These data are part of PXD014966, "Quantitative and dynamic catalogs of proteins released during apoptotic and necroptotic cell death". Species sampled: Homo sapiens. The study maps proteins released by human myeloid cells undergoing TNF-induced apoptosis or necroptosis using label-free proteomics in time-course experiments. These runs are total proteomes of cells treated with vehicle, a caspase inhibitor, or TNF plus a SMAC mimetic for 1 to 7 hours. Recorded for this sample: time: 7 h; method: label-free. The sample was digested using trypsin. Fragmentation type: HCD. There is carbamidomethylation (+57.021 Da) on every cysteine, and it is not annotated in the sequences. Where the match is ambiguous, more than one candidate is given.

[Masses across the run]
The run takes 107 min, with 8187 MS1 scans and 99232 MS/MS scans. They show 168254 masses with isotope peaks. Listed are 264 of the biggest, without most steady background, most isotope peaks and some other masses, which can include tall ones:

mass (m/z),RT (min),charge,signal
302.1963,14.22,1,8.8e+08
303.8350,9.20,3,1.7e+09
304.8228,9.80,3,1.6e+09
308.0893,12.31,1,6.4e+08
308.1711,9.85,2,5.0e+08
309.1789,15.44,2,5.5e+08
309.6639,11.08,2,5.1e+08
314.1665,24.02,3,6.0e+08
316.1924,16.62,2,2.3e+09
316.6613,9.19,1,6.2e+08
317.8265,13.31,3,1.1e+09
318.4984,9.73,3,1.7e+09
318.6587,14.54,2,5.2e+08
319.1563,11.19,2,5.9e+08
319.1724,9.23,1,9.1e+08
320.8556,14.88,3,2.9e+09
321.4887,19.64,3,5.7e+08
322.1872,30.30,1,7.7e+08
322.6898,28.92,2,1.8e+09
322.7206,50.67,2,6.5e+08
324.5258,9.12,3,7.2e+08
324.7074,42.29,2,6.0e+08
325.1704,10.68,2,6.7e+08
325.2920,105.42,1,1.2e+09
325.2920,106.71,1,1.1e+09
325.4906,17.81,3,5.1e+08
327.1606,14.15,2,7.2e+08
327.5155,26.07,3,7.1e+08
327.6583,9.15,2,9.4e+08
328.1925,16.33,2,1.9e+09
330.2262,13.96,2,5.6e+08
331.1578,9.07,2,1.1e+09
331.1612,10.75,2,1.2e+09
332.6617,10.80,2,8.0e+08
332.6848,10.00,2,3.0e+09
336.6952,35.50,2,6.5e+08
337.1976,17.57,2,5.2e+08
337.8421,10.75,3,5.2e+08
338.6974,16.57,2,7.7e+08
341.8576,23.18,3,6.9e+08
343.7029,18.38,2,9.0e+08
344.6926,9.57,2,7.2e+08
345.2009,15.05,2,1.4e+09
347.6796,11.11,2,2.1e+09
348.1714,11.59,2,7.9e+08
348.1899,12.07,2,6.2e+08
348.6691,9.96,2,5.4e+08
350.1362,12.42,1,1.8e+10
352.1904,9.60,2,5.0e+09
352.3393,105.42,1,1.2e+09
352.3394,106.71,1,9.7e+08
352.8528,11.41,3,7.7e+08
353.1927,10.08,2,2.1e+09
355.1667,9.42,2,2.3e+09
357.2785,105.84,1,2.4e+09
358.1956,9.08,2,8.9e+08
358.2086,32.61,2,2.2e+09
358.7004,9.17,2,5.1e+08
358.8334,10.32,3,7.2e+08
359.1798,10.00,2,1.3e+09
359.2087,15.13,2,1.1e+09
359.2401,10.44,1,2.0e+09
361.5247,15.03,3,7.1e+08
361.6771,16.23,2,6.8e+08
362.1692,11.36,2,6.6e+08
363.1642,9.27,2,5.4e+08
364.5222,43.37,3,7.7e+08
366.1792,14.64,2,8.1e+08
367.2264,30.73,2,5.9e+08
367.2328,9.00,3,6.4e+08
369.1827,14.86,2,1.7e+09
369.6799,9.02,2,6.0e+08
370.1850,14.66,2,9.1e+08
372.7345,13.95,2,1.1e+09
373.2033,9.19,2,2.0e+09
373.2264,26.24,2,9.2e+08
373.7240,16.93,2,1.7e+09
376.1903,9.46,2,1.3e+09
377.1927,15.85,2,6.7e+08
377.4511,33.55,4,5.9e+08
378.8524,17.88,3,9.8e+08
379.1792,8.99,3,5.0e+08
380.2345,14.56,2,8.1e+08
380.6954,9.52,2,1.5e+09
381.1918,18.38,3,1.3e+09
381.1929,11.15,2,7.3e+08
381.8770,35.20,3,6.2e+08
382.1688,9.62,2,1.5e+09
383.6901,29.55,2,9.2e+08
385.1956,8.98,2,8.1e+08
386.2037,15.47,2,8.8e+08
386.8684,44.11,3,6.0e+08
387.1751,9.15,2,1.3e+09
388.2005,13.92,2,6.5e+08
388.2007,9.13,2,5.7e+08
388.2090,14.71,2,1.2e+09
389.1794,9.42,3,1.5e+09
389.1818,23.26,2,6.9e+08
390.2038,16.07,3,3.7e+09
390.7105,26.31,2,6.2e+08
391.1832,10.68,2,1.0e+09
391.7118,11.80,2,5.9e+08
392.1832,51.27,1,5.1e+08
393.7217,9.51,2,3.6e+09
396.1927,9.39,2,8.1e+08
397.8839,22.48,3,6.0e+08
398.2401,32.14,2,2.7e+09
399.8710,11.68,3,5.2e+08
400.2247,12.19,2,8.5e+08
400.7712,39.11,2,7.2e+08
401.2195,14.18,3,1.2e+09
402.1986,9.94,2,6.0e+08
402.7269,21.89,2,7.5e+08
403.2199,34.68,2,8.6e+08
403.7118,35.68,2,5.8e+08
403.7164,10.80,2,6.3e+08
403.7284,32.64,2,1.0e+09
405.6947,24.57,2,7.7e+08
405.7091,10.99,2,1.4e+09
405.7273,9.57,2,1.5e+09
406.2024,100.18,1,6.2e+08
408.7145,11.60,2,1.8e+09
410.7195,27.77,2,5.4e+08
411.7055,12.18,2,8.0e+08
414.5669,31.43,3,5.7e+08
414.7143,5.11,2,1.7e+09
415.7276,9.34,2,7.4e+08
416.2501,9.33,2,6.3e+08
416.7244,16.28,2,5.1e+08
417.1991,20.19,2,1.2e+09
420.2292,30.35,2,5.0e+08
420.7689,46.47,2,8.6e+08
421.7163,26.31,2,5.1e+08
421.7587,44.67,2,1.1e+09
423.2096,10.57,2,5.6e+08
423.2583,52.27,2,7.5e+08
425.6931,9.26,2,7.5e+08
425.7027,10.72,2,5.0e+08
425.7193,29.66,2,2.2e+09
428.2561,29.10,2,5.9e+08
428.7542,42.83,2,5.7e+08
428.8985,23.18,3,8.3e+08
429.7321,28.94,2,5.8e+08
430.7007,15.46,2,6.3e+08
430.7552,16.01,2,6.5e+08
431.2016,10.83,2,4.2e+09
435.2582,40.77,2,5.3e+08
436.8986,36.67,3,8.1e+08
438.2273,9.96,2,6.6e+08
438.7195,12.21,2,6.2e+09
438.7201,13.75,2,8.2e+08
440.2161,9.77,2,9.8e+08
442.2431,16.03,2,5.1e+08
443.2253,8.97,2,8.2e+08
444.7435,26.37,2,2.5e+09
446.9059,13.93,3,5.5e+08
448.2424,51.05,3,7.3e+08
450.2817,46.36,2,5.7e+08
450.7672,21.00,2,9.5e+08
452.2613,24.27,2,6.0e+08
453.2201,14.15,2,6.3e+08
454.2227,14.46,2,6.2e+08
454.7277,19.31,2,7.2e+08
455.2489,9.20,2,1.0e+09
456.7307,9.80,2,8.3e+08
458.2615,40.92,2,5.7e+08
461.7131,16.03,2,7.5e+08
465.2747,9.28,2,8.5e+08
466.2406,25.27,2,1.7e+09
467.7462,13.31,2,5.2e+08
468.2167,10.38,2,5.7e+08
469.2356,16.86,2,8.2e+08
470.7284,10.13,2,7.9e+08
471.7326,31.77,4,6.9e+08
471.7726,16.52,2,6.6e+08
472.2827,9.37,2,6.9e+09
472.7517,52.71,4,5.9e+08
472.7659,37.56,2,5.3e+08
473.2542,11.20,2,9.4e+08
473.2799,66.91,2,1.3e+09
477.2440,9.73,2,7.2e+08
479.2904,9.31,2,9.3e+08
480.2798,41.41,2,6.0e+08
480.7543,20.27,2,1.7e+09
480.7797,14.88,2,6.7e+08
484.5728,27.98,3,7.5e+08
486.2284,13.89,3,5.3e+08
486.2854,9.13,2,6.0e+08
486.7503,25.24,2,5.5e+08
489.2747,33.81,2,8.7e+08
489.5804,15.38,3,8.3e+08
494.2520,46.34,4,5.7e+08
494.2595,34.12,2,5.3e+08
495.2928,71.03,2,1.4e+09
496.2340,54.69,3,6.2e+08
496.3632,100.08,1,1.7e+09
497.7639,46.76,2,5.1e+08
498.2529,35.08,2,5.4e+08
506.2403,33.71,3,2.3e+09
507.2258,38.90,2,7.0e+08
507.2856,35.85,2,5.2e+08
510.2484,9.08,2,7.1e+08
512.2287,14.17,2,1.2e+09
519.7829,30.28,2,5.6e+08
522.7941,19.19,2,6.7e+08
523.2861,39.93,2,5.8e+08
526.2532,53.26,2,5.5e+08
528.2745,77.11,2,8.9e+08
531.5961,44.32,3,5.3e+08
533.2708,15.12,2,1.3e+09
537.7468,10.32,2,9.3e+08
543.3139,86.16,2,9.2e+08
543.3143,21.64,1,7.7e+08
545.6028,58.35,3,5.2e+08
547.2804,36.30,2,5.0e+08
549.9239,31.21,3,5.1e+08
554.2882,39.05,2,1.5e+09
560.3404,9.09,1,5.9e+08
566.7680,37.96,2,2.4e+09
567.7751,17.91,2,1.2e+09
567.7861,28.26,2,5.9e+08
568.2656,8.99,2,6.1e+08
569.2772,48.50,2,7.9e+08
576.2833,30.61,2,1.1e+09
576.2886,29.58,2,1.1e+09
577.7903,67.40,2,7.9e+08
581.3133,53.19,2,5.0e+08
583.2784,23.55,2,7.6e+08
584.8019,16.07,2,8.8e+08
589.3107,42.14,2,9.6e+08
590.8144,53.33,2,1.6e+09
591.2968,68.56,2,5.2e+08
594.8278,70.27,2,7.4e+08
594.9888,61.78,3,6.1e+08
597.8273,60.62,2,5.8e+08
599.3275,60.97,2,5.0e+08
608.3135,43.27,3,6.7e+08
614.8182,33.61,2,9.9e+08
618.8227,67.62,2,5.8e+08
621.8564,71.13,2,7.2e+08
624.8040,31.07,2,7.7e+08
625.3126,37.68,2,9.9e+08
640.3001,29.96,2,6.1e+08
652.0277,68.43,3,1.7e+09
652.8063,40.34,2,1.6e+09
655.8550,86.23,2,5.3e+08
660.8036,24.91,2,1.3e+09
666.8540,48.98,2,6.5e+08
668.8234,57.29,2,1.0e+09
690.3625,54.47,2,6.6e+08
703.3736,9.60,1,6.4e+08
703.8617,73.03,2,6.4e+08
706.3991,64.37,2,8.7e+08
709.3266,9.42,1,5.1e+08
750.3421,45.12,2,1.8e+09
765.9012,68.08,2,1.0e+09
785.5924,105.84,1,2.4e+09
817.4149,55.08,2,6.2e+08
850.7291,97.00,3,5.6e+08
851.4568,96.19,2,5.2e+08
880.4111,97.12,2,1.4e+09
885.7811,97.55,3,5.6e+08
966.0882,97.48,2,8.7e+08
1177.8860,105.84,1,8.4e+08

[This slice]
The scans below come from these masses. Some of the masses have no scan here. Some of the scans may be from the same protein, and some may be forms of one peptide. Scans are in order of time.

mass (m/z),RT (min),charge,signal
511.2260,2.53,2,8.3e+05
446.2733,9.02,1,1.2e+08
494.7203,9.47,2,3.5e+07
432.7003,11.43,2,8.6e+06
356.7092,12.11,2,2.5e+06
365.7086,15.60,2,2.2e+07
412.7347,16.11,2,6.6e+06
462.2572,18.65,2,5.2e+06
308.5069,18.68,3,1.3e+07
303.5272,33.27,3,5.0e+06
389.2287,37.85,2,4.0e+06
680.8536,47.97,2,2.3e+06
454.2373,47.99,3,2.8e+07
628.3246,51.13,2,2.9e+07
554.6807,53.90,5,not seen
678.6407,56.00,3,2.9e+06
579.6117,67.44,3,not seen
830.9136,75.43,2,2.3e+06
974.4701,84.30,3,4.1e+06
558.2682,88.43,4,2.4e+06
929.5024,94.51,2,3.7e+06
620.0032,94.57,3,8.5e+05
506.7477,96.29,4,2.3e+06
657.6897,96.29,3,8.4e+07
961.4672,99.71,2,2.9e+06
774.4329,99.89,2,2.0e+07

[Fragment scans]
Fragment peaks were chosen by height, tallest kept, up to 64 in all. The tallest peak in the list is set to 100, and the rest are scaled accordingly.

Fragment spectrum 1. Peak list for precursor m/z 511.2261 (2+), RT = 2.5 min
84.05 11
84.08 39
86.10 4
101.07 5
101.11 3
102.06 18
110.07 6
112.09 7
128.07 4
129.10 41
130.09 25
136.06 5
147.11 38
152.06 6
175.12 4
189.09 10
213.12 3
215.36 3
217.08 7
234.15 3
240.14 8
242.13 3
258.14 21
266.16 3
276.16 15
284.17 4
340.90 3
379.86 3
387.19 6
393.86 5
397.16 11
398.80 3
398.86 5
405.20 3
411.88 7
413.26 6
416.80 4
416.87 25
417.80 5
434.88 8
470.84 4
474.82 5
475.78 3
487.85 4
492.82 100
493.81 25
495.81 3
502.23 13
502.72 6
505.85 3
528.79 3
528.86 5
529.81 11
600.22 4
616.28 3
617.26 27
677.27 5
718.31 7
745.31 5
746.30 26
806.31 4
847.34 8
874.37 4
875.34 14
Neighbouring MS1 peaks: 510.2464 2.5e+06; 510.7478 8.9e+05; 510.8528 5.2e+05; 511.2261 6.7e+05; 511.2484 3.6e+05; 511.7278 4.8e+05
Call: RSEEDEEK
How sure: 99%
Protein: Endoribonuclease Dicer (DICER1, Q9UPY3)
Annotated peaks: 84.05 (E-H2O immonium), 84.08 (K-NH3 immonium), 101.11 (K immonium), 102.06 (E immonium), 112.09 (R-NH3 immonium), 129.10 (y1-H2O), 130.09 (y1-NH3), 147.11 (y1), 258.14 (y2-H2O), 276.16 (y2), 387.19 (y3-H2O), 405.20 (y3), 502.23 (b4), 502.72 (p-NH3(2+)), 600.22 (b5-NH3), 617.26 (b5), 746.30 (b6), 847.34 (y7-H2O), 875.34 (b7)

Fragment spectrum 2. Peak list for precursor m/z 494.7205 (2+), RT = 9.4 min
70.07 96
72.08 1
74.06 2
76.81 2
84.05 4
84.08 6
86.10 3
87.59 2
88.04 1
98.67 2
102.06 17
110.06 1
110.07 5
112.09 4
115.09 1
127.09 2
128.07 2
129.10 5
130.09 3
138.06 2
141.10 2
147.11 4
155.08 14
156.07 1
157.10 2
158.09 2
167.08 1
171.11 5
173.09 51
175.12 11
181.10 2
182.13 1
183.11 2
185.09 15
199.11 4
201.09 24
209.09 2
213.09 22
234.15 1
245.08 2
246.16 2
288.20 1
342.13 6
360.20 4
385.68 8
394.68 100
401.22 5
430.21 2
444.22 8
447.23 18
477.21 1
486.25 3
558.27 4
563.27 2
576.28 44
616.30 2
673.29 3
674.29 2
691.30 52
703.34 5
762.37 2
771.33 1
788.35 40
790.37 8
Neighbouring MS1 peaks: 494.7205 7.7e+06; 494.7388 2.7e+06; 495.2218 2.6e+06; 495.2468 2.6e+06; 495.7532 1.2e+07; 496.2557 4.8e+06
Call: AEPDESNAR
How sure: 99%
Protein: Ubiquitin-conjugating enzyme E2 N (UBE2N, P61088) (or a close relative)
Annotated peaks: 70.07 (P immonium), 84.05 (E-H2O immonium), 88.04 (D immonium), 102.06 (E immonium), 112.09 (R-NH3 immonium), 158.09 (y1-NH3), 173.09 (a2), 175.12 (y1), 185.09 (int PD-CO), 201.09 (b2), 213.09 (int PD), 245.08 (int DE), 246.16 (y2), 342.13 (int EPD), 360.20 (y3), 385.68 (y7-H2O(2+)), 394.68 (y7(2+)), 430.21 (y4-NH3), 447.23 (y4), 558.27 (y5-H2O), 576.28 (y5), 673.29 (y6-H2O), 691.30 (y6), 771.33 (y7-NH3), 788.35 (y7)
Probably co-isolated: TPSSSQPER (2+), giving 199.11 (b2), 401.22 (y3), 616.30 (y5), 703.34 (y6), 790.37 (y7)

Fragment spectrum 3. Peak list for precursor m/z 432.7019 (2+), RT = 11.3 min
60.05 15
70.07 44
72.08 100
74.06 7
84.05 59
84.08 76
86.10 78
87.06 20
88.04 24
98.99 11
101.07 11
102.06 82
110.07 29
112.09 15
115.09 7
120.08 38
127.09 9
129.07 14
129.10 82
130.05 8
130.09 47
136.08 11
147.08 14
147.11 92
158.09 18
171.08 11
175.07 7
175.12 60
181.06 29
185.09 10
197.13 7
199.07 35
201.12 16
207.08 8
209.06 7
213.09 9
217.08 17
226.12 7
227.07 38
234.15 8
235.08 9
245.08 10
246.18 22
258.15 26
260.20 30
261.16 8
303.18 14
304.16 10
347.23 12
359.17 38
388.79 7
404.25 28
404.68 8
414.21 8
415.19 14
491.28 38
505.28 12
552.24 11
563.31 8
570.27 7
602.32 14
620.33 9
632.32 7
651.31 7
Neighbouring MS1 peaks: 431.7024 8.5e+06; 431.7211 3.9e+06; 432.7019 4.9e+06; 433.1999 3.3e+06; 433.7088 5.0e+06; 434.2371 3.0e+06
Call: EDESGSLK
How sure: 99%
Protein: General transcription factor IIH subunit 2-like protein (GTF2H2C, Q6P1K8) (or a close relative)
Annotated peaks: 60.05 (S immonium), 84.05 (E-H2O immonium), 84.08 (K-NH3 immonium), 86.10 (L/I immonium), 88.04 (D immonium), 102.06 (a1), 129.10 (y1-H2O), 130.09 (y1-NH3), 147.11 (y1), 217.08 (a2), 227.07 (b2-H2O), 245.08 (b2), 258.15 (int GSL), 260.20 (y2), 347.23 (y3), 404.25 (y4), 491.28 (y5), 602.32 (y6-H2O), 620.33 (y6)

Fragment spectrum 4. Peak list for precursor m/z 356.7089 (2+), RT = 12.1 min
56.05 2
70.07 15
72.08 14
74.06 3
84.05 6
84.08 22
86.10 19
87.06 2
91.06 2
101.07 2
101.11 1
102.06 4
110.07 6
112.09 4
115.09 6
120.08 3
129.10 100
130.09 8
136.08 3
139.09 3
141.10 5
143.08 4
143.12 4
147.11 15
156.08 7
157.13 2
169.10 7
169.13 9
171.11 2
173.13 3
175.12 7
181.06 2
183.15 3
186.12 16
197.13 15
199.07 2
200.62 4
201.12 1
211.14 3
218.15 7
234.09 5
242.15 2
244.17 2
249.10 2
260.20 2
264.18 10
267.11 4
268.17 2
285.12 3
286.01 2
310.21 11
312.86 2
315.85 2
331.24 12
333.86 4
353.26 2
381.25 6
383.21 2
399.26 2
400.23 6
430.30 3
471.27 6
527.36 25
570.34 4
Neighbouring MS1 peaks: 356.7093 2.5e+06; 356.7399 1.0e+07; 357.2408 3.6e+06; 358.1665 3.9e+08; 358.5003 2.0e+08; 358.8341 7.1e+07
Call: AAVAPQR
How sure: 85%
Protein: RNA-binding protein 42 (RBM42, Q9BTD8)
Annotated peaks: 70.07 (P immonium), 72.08 (V immonium), 84.05 (Q-NH3 immonium), 101.07 (Q immonium), 112.09 (R-NH3 immonium), 115.09 (a2), 143.08 (b2), 175.12 (y1), 242.15 (b3), 383.21 (y3-NH3), 400.23 (y3), 471.27 (y4), 570.34 (y5)

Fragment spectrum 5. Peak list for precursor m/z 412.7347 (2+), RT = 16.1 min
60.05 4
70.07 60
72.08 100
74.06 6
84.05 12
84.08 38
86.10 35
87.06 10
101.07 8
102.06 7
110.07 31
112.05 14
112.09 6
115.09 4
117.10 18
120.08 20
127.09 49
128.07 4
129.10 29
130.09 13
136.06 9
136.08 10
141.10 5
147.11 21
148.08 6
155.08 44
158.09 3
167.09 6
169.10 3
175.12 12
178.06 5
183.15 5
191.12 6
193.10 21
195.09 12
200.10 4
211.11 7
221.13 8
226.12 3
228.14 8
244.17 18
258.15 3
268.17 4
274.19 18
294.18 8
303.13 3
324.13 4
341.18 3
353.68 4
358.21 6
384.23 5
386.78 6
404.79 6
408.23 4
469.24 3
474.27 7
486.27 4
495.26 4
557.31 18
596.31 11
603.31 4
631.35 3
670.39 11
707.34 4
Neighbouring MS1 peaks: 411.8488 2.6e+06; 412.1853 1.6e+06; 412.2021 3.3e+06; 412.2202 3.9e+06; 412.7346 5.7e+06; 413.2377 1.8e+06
Call: GPLAQNPK
How sure: 99%
Protein: Adhesion G protein-coupled receptor A2 (ADGRA2, Q96PE1)
Annotated peaks: 70.07 (P immonium), 84.05 (Q-NH3 immonium), 84.08 (K-NH3 immonium), 86.10 (L/I immonium), 87.06 (N immonium), 101.07 (Q immonium), 127.09 (a2), 129.10 (y1-H2O), 130.09 (y1-NH3), 147.11 (y1), 155.08 (b2), 244.17 (y2), 268.17 (b3), 341.18 (y3-NH3), 358.21 (y3), 384.23 (y7(2+)), 469.24 (y4-NH3), 486.27 (y4), 557.31 (y5), 670.39 (y6)

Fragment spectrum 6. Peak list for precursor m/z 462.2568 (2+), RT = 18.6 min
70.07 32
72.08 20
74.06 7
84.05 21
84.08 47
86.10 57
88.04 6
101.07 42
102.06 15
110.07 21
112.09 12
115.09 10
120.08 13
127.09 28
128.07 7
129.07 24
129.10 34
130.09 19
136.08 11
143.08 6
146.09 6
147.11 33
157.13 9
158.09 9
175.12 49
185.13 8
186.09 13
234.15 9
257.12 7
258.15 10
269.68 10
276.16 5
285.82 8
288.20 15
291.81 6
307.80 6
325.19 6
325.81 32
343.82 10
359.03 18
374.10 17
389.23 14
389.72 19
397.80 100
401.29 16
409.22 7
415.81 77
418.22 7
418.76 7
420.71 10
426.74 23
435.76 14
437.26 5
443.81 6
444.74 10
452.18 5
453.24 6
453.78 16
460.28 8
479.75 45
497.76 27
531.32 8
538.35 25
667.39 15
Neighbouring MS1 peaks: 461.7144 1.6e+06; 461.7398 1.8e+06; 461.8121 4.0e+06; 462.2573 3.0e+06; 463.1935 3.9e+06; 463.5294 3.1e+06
Call: AGQEHLLR
How sure: 99%
Protein: UDP-N-acetylhexosamine pyrophosphorylase-like protein 1 (UAP1L1, Q3KQV9) (or a close relative)
Annotated peaks: 84.05 (E-H2O immonium), 86.10 (L/I immonium), 101.07 (a2), 102.06 (E immonium), 110.07 (H immonium), 112.09 (R-NH3 immonium), 129.07 (b2), 158.09 (y1-NH3), 175.12 (y1), 257.12 (b3), 269.68 (y4(2+)), 288.20 (y2), 325.19 (y5-H2O(2+)), 389.23 (y6-H2O(2+)), 389.72 (y6-NH3(2+)), 401.29 (y3), 418.22 (y7-NH3(2+)), 426.74 (y7(2+)), 538.35 (y4), 667.39 (y5)

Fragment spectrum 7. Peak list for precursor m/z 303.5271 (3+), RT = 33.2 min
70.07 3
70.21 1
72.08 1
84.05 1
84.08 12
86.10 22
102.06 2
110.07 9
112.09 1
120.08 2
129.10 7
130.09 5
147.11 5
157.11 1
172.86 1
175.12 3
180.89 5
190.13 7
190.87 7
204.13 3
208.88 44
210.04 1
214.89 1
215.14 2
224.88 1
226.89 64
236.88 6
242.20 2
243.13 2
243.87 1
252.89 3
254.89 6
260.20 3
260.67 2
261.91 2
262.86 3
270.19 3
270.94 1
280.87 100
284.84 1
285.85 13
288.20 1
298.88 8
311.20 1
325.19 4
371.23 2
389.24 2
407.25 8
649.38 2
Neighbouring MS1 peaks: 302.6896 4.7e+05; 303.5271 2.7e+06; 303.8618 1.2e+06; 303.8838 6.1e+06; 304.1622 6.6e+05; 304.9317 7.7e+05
Call: RIHLEIK
How sure: 65%
Next best: RLHLELK, probability 35%
Leucine and isoleucine cannot be told apart here.
Protein: Protein ERGIC-53 (LMAN1, P49257) (or a close relative)
Annotated peaks (best match): 84.05 (E-H2O immonium), 84.08 (K-NH3 immonium), 86.10 (L/I immonium), 102.06 (E immonium), 110.07 (H immonium), 112.09 (R-NH3 immonium), 129.10 (y1-H2O), 130.09 (y1-NH3), 147.11 (y1), 204.13 (b3(2+)), 242.20 (a2), 260.20 (y2), 260.67 (b4(2+)), 270.19 (b2), 325.19 (b5(2+)), 371.23 (y3-H2O), 389.24 (y3), 407.25 (b3), 649.38 (b5)

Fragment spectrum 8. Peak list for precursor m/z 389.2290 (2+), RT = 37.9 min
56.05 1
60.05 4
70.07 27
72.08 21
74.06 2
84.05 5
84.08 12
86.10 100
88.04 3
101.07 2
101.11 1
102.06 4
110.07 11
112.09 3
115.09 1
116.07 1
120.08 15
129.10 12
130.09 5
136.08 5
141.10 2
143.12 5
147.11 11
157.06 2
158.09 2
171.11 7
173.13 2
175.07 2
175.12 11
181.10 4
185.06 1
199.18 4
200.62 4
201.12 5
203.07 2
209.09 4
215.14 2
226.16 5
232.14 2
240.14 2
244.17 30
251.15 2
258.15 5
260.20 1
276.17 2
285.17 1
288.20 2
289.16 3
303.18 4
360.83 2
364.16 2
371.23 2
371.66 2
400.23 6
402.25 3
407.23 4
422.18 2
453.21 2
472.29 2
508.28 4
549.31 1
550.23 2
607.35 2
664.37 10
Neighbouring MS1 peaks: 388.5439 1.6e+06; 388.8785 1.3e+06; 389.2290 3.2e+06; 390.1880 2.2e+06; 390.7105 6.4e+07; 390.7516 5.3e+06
Call: LGVTYPK
How sure: 99%
Protein: UDP-N-acetylhexosamine pyrophosphorylase-like protein 1 (UAP1L1, Q3KQV9)
Annotated peaks: 70.07 (P immonium), 72.08 (V immonium), 74.06 (T immonium), 84.08 (K-NH3 immonium), 86.10 (L/I immonium), 101.11 (K immonium), 129.10 (y1-H2O), 130.09 (y1-NH3), 136.08 (Y immonium), 143.12 (a2), 147.11 (y1), 171.11 (b2), 173.13 (int VT-CO), 201.12 (int VT), 226.16 (y2-H2O), 240.14 (int GVT-H2O), 244.17 (y2), 258.15 (int GVT), 371.23 (b4), 407.23 (y3), 508.28 (y4), 607.35 (y5), 664.37 (y6)

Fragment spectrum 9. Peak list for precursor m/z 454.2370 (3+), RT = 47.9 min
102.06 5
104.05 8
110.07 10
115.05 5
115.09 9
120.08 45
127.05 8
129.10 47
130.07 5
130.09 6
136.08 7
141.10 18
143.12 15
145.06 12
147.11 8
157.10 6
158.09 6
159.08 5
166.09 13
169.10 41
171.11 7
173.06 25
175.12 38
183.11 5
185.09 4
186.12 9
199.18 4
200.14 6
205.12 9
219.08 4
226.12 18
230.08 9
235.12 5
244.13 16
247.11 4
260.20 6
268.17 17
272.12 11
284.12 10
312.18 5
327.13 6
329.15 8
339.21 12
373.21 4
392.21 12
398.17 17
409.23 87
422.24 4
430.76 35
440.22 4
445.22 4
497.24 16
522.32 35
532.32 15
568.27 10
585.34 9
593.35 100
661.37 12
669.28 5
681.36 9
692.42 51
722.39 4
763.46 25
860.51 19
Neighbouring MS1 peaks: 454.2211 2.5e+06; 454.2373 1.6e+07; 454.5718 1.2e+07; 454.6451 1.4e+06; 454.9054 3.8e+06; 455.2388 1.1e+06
Call: DGVGGDPAVALPHR
How sure: 99%
Protein: Protein ERGIC-53 (LMAN1, P49257)
Annotated peaks: 110.07 (H immonium), 115.05 (int GG), 129.10 (int GV-CO), 141.10 (int PA-CO), 143.12 (int AV-CO), 145.06 (a2), 157.10 (int GV), 158.09 (y1-NH3), 169.10 (int PA), 171.11 (int AV), 173.06 (b2), 175.12 (y1), 205.12 (y3(2+)), 230.08 (int GGD), 235.12 (int PH), 244.13 (a3), 268.17 (int PAV), 272.12 (b3), 284.12 (int DPA), 312.18 (y2), 327.13 (int GGDP), 329.15 (b4), 339.21 (int PAVA), 392.21 (y3-NH3), 409.23 (y3), 430.76 (y8(2+)), 522.32 (y4), 593.35 (y5), 669.28 (b8), 692.42 (y6), 763.46 (y7), 860.51 (y8)

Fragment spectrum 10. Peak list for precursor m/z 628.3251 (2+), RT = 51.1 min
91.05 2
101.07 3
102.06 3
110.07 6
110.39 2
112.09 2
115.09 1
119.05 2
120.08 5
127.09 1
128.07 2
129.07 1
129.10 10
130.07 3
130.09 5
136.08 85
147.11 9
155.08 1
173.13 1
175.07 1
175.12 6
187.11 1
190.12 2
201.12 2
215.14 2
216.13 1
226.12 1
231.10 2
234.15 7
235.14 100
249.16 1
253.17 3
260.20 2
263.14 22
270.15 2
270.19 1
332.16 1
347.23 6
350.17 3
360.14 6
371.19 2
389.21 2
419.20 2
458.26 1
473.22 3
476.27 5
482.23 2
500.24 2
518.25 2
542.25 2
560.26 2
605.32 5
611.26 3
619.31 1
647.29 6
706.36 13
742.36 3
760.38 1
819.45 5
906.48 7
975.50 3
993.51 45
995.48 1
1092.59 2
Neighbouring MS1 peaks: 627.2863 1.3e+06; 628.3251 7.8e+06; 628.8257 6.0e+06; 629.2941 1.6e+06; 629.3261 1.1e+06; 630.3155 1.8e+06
Call: YVSSLTEEISK
How sure: 99%
Protein: Protein ERGIC-53 (LMAN1, P49257)
Annotated peaks: 102.06 (E immonium), 129.10 (y1-H2O), 130.09 (y1-NH3), 136.08 (Y immonium), 147.11 (y1), 173.13 (int SL-CO), 175.07 (int SS), 187.11 (int VS), 201.12 (int SL), 215.14 (int LT), 216.13 (y2-H2O), 231.10 (int TE), 234.15 (y2), 235.14 (a2), 263.14 (b2), 332.16 (b3-H2O), 347.23 (y3), 350.17 (b3), 360.14 (int TEE), 389.21 (int SSLT), 419.20 (b4-H2O), 458.26 (y4-H2O), 473.22 (int LTEE), 476.27 (y4), 605.32 (y5), 706.36 (y6), 819.45 (y7), 906.48 (y8), 975.50 (y9-H2O), 993.51 (y9), 1092.59 (y10)

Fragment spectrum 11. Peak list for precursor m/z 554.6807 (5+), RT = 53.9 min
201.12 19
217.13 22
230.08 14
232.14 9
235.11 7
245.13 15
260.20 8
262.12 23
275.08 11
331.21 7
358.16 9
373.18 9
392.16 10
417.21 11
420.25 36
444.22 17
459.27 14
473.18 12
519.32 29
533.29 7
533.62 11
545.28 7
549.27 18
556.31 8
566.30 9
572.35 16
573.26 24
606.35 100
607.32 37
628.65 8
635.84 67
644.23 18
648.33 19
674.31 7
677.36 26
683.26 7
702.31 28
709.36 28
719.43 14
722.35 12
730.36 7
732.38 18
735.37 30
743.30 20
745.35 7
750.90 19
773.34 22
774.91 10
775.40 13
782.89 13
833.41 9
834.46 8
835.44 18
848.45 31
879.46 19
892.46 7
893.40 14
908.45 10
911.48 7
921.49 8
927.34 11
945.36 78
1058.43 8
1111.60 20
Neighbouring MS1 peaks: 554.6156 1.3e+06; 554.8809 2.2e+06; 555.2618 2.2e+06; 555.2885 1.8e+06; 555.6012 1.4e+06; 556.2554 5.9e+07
Call: RSEAEEAITSFN[Deamidated]GHKPPGSSEPITVK
How sure: 80%
Protein: ELAV-like protein 1 (ELAVL1, Q15717), if the peptide is right
Annotated peaks: 373.18 (b3), 444.22 (b4), 556.31 (y11(2+)), 573.26 (b5), 628.65 (y18(3+)), 702.31 (b6), 745.35 (a7), 773.34 (b7), 774.91 (y15(2+)), 848.45 (y16(2+)), 1111.60 (y11)

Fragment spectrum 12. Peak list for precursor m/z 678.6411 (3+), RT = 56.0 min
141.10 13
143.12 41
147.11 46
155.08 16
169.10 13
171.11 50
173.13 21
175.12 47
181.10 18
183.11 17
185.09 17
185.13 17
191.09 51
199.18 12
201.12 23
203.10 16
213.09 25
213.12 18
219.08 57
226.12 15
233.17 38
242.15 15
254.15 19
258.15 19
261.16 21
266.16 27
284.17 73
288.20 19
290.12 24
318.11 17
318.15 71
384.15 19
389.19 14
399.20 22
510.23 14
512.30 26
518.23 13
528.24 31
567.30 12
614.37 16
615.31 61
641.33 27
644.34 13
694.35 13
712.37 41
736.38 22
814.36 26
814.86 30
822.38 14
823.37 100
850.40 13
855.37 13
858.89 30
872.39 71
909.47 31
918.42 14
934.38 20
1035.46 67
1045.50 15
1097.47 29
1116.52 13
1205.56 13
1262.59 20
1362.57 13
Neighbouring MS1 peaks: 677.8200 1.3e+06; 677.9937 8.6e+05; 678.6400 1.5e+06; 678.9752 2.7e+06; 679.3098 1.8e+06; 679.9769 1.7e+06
Call: VAM[Oxidation]APDGNGGLYCALEDHK
How sure: 99%
Protein: UDP-N-acetylhexosamine pyrophosphorylase-like protein 1 (UAP1L1, Q3KQV9)
Annotated peaks: 141.10 (int AP-CO), 143.12 (a2), 147.11 (y1), 169.10 (int AP), 171.11 (b2), 185.09 (int PD-CO), 185.13 (int AL), 191.09 (int AM[Oxidation]-CO), 213.09 (int PD), 219.08 (int AM[Oxidation]), 254.15 (b3-CH4SO), 266.16 (y2-H2O), 284.17 (y2), 290.12 (int AM[Oxidation]A), 318.15 (b3), 384.15 (int PDGN), 389.19 (b4), 399.20 (y3), 510.23 (y4-H2O), 518.23 (y8(2+)), 528.24 (y4), 641.33 (y5), 694.35 (y6-H2O), 712.37 (y6), 814.36 (y15-H2O(2+)), 814.86 (y15-NH3(2+)), 822.38 (b10-CH4SO), 823.37 (y15(2+)), 855.37 (y7-NH3), 858.89 (y16(2+)), 872.39 (y7), 1035.46 (y8), 1205.56 (y10), 1262.59 (y11)

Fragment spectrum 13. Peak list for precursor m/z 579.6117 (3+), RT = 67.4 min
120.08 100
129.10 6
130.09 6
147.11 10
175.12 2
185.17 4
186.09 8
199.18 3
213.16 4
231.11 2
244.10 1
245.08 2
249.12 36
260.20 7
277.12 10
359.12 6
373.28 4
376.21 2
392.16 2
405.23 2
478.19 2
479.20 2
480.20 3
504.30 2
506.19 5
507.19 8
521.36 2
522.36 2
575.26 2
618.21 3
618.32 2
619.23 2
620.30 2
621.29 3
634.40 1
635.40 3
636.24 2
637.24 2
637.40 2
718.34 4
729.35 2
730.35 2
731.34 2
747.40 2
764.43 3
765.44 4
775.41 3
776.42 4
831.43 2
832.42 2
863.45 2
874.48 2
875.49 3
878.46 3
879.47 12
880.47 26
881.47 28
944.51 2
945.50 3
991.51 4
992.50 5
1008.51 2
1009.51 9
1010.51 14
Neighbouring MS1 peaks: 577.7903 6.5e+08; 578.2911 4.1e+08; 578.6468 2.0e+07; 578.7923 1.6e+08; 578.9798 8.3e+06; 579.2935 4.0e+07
Call: no confident match

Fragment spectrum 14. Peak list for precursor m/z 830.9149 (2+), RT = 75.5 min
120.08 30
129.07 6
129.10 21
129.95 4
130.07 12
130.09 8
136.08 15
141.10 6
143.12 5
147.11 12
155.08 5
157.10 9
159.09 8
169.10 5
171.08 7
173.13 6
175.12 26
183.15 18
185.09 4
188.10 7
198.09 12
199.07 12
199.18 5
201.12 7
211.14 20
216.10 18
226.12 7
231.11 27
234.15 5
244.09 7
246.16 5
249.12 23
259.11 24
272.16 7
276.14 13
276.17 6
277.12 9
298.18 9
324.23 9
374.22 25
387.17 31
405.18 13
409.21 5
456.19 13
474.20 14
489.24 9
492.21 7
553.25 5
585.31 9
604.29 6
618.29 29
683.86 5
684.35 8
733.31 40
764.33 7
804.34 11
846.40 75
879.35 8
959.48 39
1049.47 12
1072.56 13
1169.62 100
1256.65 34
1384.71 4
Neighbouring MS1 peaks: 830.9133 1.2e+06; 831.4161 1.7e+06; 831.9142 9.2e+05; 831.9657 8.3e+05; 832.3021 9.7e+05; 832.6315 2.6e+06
Call: EFQSPLILDEDQAR
How sure: 99%
Protein: UDP-N-acetylhexosamine pyrophosphorylase-like protein 1 (UAP1L1, Q3KQV9)
Annotated peaks: 120.08 (F immonium), 157.10 (int SP-CO), 175.12 (y1), 183.15 (int PL-CO), 185.09 (int SP), 188.10 (int QS-CO), 198.09 (int QS-H2O), 211.14 (int PL), 216.10 (int QS), 244.09 (int DQ), 246.16 (y2), 249.12 (a2), 259.11 (b2-H2O), 276.14 (int FQ), 277.12 (b2), 298.18 (int SPL), 324.23 (int PLI), 374.22 (y3), 387.17 (b3-H2O), 405.18 (b3), 474.20 (b4-H2O), 489.24 (y4), 492.21 (b4), 585.31 (y10(2+)), 618.29 (y5), 683.86 (y12-H2O(2+)), 684.35 (b6-H2O), 733.31 (y6), 846.40 (y7), 959.48 (y8), 1072.56 (y9), 1169.62 (y10), 1256.65 (y11), 1384.71 (y12)

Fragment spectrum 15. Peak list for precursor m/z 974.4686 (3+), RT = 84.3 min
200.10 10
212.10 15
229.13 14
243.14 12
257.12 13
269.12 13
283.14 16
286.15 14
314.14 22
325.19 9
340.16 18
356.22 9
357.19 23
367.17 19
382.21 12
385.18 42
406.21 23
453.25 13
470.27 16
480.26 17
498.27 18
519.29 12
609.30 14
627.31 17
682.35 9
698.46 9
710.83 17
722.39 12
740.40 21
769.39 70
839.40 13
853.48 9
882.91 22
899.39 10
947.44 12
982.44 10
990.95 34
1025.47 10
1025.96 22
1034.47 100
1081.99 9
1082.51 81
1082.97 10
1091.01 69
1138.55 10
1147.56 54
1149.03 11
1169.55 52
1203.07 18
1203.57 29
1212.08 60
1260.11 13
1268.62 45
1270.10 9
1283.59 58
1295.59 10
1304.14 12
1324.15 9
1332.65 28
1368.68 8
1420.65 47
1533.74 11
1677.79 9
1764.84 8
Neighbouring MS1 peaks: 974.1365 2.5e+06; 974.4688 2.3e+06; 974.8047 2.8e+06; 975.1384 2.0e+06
Call: GGAAGALELLSSESGSLHNSPTDSYLGSSR via the M+1 peak
How sure: 99%
Protein: Adhesion G protein-coupled receptor A2 (ADGRA2, Q96PE1)
Annotated peaks: 200.10 (int GAA), 229.13 (a4), 243.14 (int LE), 257.12 (b4), 286.15 (a5), 314.14 (b5), 356.22 (int LEL), 357.19 (a6), 367.17 (b6-H2O), 385.18 (b6), 406.21 (y4), 470.27 (a7), 480.26 (b7-H2O), 498.27 (b7), 519.29 (y5), 609.30 (b8-H2O), 627.31 (b8), 682.35 (y6), 710.83 (y13(2+)), 722.39 (b9-H2O), 740.40 (b9), 769.39 (y7), 839.40 (y16(2+)), 853.48 (b10), 882.91 (y17(2+)), 947.44 (y18(2+)), 982.44 (y19-NH3(2+)), 990.95 (y19(2+)), 1025.96 (y20-NH3(2+)), 1034.47 (y20(2+)), 1081.99 (y21-H2O(2+)), 1082.51 (y10), 1091.01 (y21(2+)), 1147.56 (y22(2+)), 1169.55 (y11), 1203.07 (y23-H2O(2+)), 1203.57 (y23-NH3(2+)), 1212.08 (y23(2+)), 1260.11 (y24-NH3(2+)), 1268.62 (y24(2+)), 1283.59 (y12), 1304.14 (y25(2+)), 1332.65 (y26(2+)), 1420.65 (y13), 1533.74 (y14), 1677.79 (y16), 1764.84 (y17)

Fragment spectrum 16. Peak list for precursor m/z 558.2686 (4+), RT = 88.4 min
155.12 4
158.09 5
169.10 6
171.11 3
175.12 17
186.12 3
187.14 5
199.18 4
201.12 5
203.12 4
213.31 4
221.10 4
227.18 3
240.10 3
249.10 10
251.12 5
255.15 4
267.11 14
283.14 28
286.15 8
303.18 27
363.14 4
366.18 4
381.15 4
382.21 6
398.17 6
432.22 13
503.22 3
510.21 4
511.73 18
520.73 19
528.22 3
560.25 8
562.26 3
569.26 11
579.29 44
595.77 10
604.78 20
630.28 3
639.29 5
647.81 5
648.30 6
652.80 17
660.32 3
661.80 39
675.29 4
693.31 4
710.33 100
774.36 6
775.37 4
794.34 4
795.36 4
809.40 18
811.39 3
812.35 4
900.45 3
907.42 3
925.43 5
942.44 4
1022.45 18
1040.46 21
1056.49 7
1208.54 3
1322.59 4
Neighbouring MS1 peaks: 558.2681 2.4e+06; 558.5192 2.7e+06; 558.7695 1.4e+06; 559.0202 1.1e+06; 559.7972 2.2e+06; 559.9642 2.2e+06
Call: EHNFFHLDPANVVMFEQR
How sure: 99%
Protein: UDP-N-acetylhexosamine pyrophosphorylase-like protein 1 (UAP1L1, Q3KQV9)
Annotated peaks: 158.09 (y1-NH3), 169.10 (int PA), 175.12 (y1), 249.10 (b2-H2O), 267.11 (b2), 283.14 (int PAN), 286.15 (y2-NH3), 303.18 (y2), 363.14 (b3-H2O), 366.18 (int HLD), 381.15 (b3), 382.21 (int PANV), 398.17 (b6-NH3(2+)), 432.22 (y3), 510.21 (b4-H2O), 511.73 (b8-H2O(2+)), 520.73 (b8(2+)), 528.22 (b4), 560.25 (b9-H2O(2+)), 562.26 (y4-NH3), 569.26 (b9(2+)), 579.29 (y4), 595.77 (b10-H2O(2+)), 604.78 (b10(2+)), 652.80 (b11-H2O(2+)), 661.80 (b11(2+)), 675.29 (b5), 693.31 (y5-NH3), 710.33 (y5), 794.34 (b6-H2O), 809.40 (y6), 812.35 (b6), 907.42 (b7-H2O), 925.43 (b7), 1022.45 (b8-H2O), 1040.46 (b8), 1322.59 (b11)

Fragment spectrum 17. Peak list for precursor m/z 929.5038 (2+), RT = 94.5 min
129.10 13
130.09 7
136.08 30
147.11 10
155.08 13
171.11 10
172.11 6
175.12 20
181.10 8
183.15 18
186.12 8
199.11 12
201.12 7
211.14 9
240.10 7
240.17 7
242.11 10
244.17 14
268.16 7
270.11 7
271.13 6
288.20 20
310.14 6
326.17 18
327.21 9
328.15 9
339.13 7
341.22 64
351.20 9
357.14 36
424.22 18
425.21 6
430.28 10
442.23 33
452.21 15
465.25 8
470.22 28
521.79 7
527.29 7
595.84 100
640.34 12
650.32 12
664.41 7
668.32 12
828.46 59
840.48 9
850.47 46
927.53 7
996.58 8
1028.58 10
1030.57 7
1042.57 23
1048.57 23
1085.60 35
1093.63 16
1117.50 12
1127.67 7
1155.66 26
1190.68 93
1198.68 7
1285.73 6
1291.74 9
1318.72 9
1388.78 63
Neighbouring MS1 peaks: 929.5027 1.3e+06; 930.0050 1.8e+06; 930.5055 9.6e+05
Call: DSGPLPTPPGVSLLGEPPK
How sure: 98%
Protein: Isoform 2 of Ribonucleoprotein PTB-binding 1 (RAVER1, Q8IY67-2)
Annotated peaks: 129.10 (y1-H2O), 130.09 (y1-NH3), 147.11 (y1), 155.08 (int GP), 171.11 (int LG), 181.10 (int PT-H2O), 183.15 (int PL-CO), 199.11 (int PT), 201.12 (int SL), 211.14 (int PL), 242.11 (int SGP), 244.17 (y2), 268.16 (int GPL), 339.13 (b4-H2O), 341.22 (y3), 351.20 (int PPGV), 357.14 (b4), 442.23 (a5), 452.21 (b5-H2O), 470.22 (b5), 527.29 (y5), 595.84 (y12(2+)), 650.32 (b7-H2O), 668.32 (b7), 840.48 (y8), 996.58 (y10), 1093.63 (y11), 1190.68 (y12), 1291.74 (y13), 1388.78 (y14)

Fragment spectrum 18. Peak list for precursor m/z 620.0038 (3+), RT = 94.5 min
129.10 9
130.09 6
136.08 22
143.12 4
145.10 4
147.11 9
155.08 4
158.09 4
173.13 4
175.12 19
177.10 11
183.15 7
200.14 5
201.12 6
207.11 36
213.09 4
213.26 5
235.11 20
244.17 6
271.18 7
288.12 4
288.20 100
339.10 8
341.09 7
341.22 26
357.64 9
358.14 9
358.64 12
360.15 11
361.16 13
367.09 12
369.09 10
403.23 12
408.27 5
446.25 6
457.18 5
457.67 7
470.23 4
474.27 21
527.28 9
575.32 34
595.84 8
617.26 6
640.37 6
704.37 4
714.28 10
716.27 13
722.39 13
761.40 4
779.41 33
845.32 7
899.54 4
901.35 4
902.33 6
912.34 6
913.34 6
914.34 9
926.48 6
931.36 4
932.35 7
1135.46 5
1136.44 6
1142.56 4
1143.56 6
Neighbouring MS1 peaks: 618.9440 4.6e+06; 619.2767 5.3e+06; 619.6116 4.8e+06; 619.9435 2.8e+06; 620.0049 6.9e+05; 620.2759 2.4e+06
Same neutral mass as scan 17, in a different charge state and at about the same time. Shared peaks include that scan's b5, y1, y2, y3, y5 and y12(2+).
Call: DSGPLPTPPGVSLLGEPPK
How sure: 90%
Protein: Isoform 2 of Ribonucleoprotein PTB-binding 1 (RAVER1, Q8IY67-2)
Annotated peaks: 129.10 (y1-H2O), 130.09 (y1-NH3), 147.11 (y1), 244.17 (y2), 341.22 (y3), 470.23 (b5), 527.28 (y5), 595.84 (y12(2+)), 640.37 (y6)

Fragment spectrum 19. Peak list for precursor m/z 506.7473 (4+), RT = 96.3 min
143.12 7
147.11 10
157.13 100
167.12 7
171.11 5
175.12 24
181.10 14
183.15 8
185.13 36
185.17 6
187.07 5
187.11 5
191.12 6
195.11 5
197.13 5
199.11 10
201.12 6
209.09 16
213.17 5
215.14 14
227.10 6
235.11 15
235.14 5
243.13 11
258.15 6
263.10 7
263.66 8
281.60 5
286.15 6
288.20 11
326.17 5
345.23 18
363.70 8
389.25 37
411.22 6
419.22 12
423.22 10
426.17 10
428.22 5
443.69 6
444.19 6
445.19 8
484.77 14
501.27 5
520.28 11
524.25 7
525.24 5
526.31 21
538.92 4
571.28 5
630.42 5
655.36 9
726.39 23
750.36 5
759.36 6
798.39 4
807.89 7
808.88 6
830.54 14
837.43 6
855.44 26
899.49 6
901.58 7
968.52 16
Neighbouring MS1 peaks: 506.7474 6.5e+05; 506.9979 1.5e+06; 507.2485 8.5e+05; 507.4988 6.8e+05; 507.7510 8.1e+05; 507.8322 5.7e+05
Call: AIEPPPLDAVIEAEHTLR with an iron(III) ion in place of three protons (+52.911 Da) (unlocalised)
How sure: 90%
Protein: ATP-dependent RNA helicase A (DHX9, Q08211)
Annotated peaks: 143.12 (int AV-CO), 157.13 (a2), 167.12 (b2-H2O), 171.11 (int AV), 175.12 (y1), 185.13 (b2), 195.11 (int PP), 197.13 (int TL-H2O), 199.11 (int EP-CO), 209.09 (int EP-H2O), 215.14 (int TL), 227.10 (int EP), 243.13 (int IE), 263.66 (y4(2+)), 288.20 (y2), 363.70 (y6(2+)), 389.25 (y3), 411.22 (b4), 419.22 (y7-H2O(2+)), 428.22 (y7(2+)), 484.77 (y8(2+)), 526.31 (y4), 655.36 (y5), 726.39 (y6), 837.43 (y7-H2O), 855.44 (y7), 968.52 (y8)

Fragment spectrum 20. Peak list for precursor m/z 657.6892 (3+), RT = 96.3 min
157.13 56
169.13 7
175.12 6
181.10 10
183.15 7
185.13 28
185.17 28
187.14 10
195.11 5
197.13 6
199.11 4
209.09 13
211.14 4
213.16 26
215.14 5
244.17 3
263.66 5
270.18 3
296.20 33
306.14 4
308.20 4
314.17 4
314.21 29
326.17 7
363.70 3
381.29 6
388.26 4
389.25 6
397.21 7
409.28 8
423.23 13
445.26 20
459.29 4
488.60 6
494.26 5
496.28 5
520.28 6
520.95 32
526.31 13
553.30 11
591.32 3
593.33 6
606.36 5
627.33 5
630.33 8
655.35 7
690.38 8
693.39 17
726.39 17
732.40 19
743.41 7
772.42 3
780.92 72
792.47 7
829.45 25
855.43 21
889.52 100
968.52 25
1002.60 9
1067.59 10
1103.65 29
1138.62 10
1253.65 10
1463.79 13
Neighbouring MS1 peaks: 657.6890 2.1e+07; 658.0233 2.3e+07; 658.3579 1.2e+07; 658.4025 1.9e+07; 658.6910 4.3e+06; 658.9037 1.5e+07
Relative to scan 19, this peptide measures about 52.91 Da lighter. The peaks in common include that scan's y3, y4, y4(2+), y5, y6, y6(2+), y7 and y8.
Call: AIEPPPLDAVIEAEHTLR
How sure: 99%
Protein: ATP-dependent RNA helicase A (DHX9, Q08211)
Annotated peaks: 157.13 (a2), 175.12 (y1), 183.15 (int PL-CO), 185.13 (b2), 185.17 (int VI-CO), 187.14 (int TL-CO), 195.11 (int PP), 197.13 (int TL-H2O), 211.14 (int PL), 213.16 (int VI), 215.14 (int TL), 263.66 (y4(2+)), 308.20 (int PPL), 314.17 (b3), 326.17 (int PLD), 363.70 (y6(2+)), 389.25 (y3), 397.21 (int PLDA), 423.23 (int PPLD), 494.26 (int PPLDA), 496.28 (int PLDAV), 520.28 (int PPPLD), 526.31 (y4), 553.30 (y15(3+)), 591.32 (int PPPLDA), 593.33 (int PPLDAV), 627.33 (y11(2+)), 655.35 (y5), 726.39 (y6), 732.40 (y13(2+)), 780.92 (y14(2+)), 829.45 (y15(2+)), 855.43 (y7), 968.52 (y8), 1067.59 (y9), 1138.62 (y10), 1253.65 (y11), 1463.79 (y13)

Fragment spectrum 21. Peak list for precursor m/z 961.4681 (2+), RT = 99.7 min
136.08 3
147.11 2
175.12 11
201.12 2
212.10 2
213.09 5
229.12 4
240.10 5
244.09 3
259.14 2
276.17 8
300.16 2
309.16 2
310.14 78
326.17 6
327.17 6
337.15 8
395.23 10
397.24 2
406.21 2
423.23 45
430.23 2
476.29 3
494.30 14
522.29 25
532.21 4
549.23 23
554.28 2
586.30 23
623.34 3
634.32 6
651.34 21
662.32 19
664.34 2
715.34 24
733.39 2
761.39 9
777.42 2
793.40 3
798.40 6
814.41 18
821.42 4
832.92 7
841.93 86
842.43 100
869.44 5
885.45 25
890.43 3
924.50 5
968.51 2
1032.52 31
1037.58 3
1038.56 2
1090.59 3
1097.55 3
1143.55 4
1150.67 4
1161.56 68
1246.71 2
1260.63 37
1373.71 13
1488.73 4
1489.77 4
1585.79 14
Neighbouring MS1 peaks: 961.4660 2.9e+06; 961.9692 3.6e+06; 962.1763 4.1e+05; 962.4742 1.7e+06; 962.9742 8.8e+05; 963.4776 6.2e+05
Call: [Gln->pyro-Glu]-QQPPDLVEFAVEYFTR
How sure: 99%
Protein: cAMP-dependent protein kinase type II-alpha regulatory subunit (PRKAR2A, P13861)
Annotated peaks: 136.08 (Y immonium), 175.12 (y1), 201.12 (int DL-CO), 212.10 (a2), 213.09 (int PD), 229.12 (int DL), 240.10 (b2), 259.14 (y2-NH3), 276.17 (y2), 300.16 (int AVE), 309.16 (a3), 310.14 (int PPD), 326.17 (int PDL), 337.15 (b3), 406.21 (y3-NH3), 423.23 (int PPDL), 522.29 (int PPDLV), 532.21 (b5-NH3), 549.23 (b5), 554.28 (int PDLVE), 586.30 (y4), 634.32 (a6), 651.34 (int PPDLVE), 662.32 (b6), 715.34 (y5), 733.39 (a7), 761.39 (b7), 793.40 (y13(2+)), 814.41 (y6), 832.92 (y14-H2O(2+)), 841.93 (y14(2+)), 842.43 (y14(2+) 13C), 885.45 (y7), 890.43 (b8), 1032.52 (y8), 1143.55 (y9-H2O), 1161.56 (y9), 1260.63 (y10), 1373.71 (y11), 1488.73 (y12), 1585.79 (y13)

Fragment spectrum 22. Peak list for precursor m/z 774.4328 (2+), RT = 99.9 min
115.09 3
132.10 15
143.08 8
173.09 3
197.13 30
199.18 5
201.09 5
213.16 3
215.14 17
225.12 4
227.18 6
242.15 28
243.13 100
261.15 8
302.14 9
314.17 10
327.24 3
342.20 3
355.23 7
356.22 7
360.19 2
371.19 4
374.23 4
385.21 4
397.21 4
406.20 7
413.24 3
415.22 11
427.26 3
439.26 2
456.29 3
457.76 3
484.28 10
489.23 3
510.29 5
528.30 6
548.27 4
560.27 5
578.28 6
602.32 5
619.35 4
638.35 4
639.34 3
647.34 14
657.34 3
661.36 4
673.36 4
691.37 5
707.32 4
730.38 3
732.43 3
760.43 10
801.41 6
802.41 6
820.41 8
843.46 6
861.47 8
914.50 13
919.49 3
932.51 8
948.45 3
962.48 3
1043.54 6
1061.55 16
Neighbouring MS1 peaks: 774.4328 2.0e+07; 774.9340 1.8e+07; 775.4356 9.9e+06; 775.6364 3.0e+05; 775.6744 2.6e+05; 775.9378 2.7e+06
Call: unassigned

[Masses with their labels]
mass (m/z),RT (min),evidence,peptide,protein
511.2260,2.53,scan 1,RSEEDEEK,DICER1
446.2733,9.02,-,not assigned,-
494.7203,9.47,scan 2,AEPDESNAR,UBE2N (or a close relative)
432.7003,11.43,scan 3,EDESGSLK,GTF2H2C (or a close relative)
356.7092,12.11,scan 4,AAVAPQR,RBM42
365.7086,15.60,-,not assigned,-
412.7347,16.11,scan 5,GPLAQNPK,ADGRA2
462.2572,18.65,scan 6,AGQEHLLR,UAP1L1 (or a close relative)
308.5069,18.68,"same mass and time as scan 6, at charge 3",AGQEHLLR,UAP1L1 (or a close relative)
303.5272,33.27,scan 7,RIHLEIK (I or L uncertain),LMAN1 (or a close relative)
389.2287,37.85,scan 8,LGVTYPK,UAP1L1
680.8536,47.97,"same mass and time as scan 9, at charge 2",DGVGGDPAVALPHR,LMAN1
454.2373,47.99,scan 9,DGVGGDPAVALPHR,LMAN1
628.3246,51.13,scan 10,YVSSLTEEISK,LMAN1
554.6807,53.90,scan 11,RSEAEEAITSFN[Deamidated]GHKPPGSSEPITVK (uncertain),"ELAVL1, if the peptide is right"
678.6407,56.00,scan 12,VAM[Oxidation]APDGNGGLYCALEDHK,UAP1L1
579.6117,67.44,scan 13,not assigned,-
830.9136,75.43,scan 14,EFQSPLILDEDQAR,UAP1L1
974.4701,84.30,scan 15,GGAAGALELLSSESGSLHNSPTDSYLGSSR via the M+1 peak,ADGRA2
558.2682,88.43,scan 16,EHNFFHLDPANVVMFEQR,UAP1L1
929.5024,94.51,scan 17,DSGPLPTPPGVSLLGEPPK,RAVER1
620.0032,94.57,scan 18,DSGPLPTPPGVSLLGEPPK,RAVER1
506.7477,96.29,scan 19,"AIEPPPLDAVIEAEHTLR plus an iron(III) ion in place of three protons (+52.911 Da), site not determined",DHX9
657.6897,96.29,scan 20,AIEPPPLDAVIEAEHTLR,DHX9
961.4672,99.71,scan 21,[Gln->pyro-Glu]-QQPPDLVEFAVEYFTR,PRKAR2A
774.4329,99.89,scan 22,not assigned,-

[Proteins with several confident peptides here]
- Scans 5 and 15: 2 peptides of Adhesion G protein-coupled receptor A2 (ADGRA2, Q96PE1). These scans cover residues 952-959 and 1206-1235 of its 1338 residues.
- Scans 6, 8, 12, 14 and 16: 5 peptides of UDP-N-acetylhexosamine pyrophosphorylase-like protein 1 (UAP1L1, Q3KQV9). These scans cover residues 14-21, 119-125, 183-200, 219-237 and 487-500 of its 507 residues. 1 of the peptides could also come from a close relative.
- Scans 7, 9 and 10: 3 peptides of Protein ERGIC-53 (LMAN1, P49257). These scans cover residues 31-44, 340-346 and 362-372 of its 510 residues. 1 of the peptides could also come from a close relative.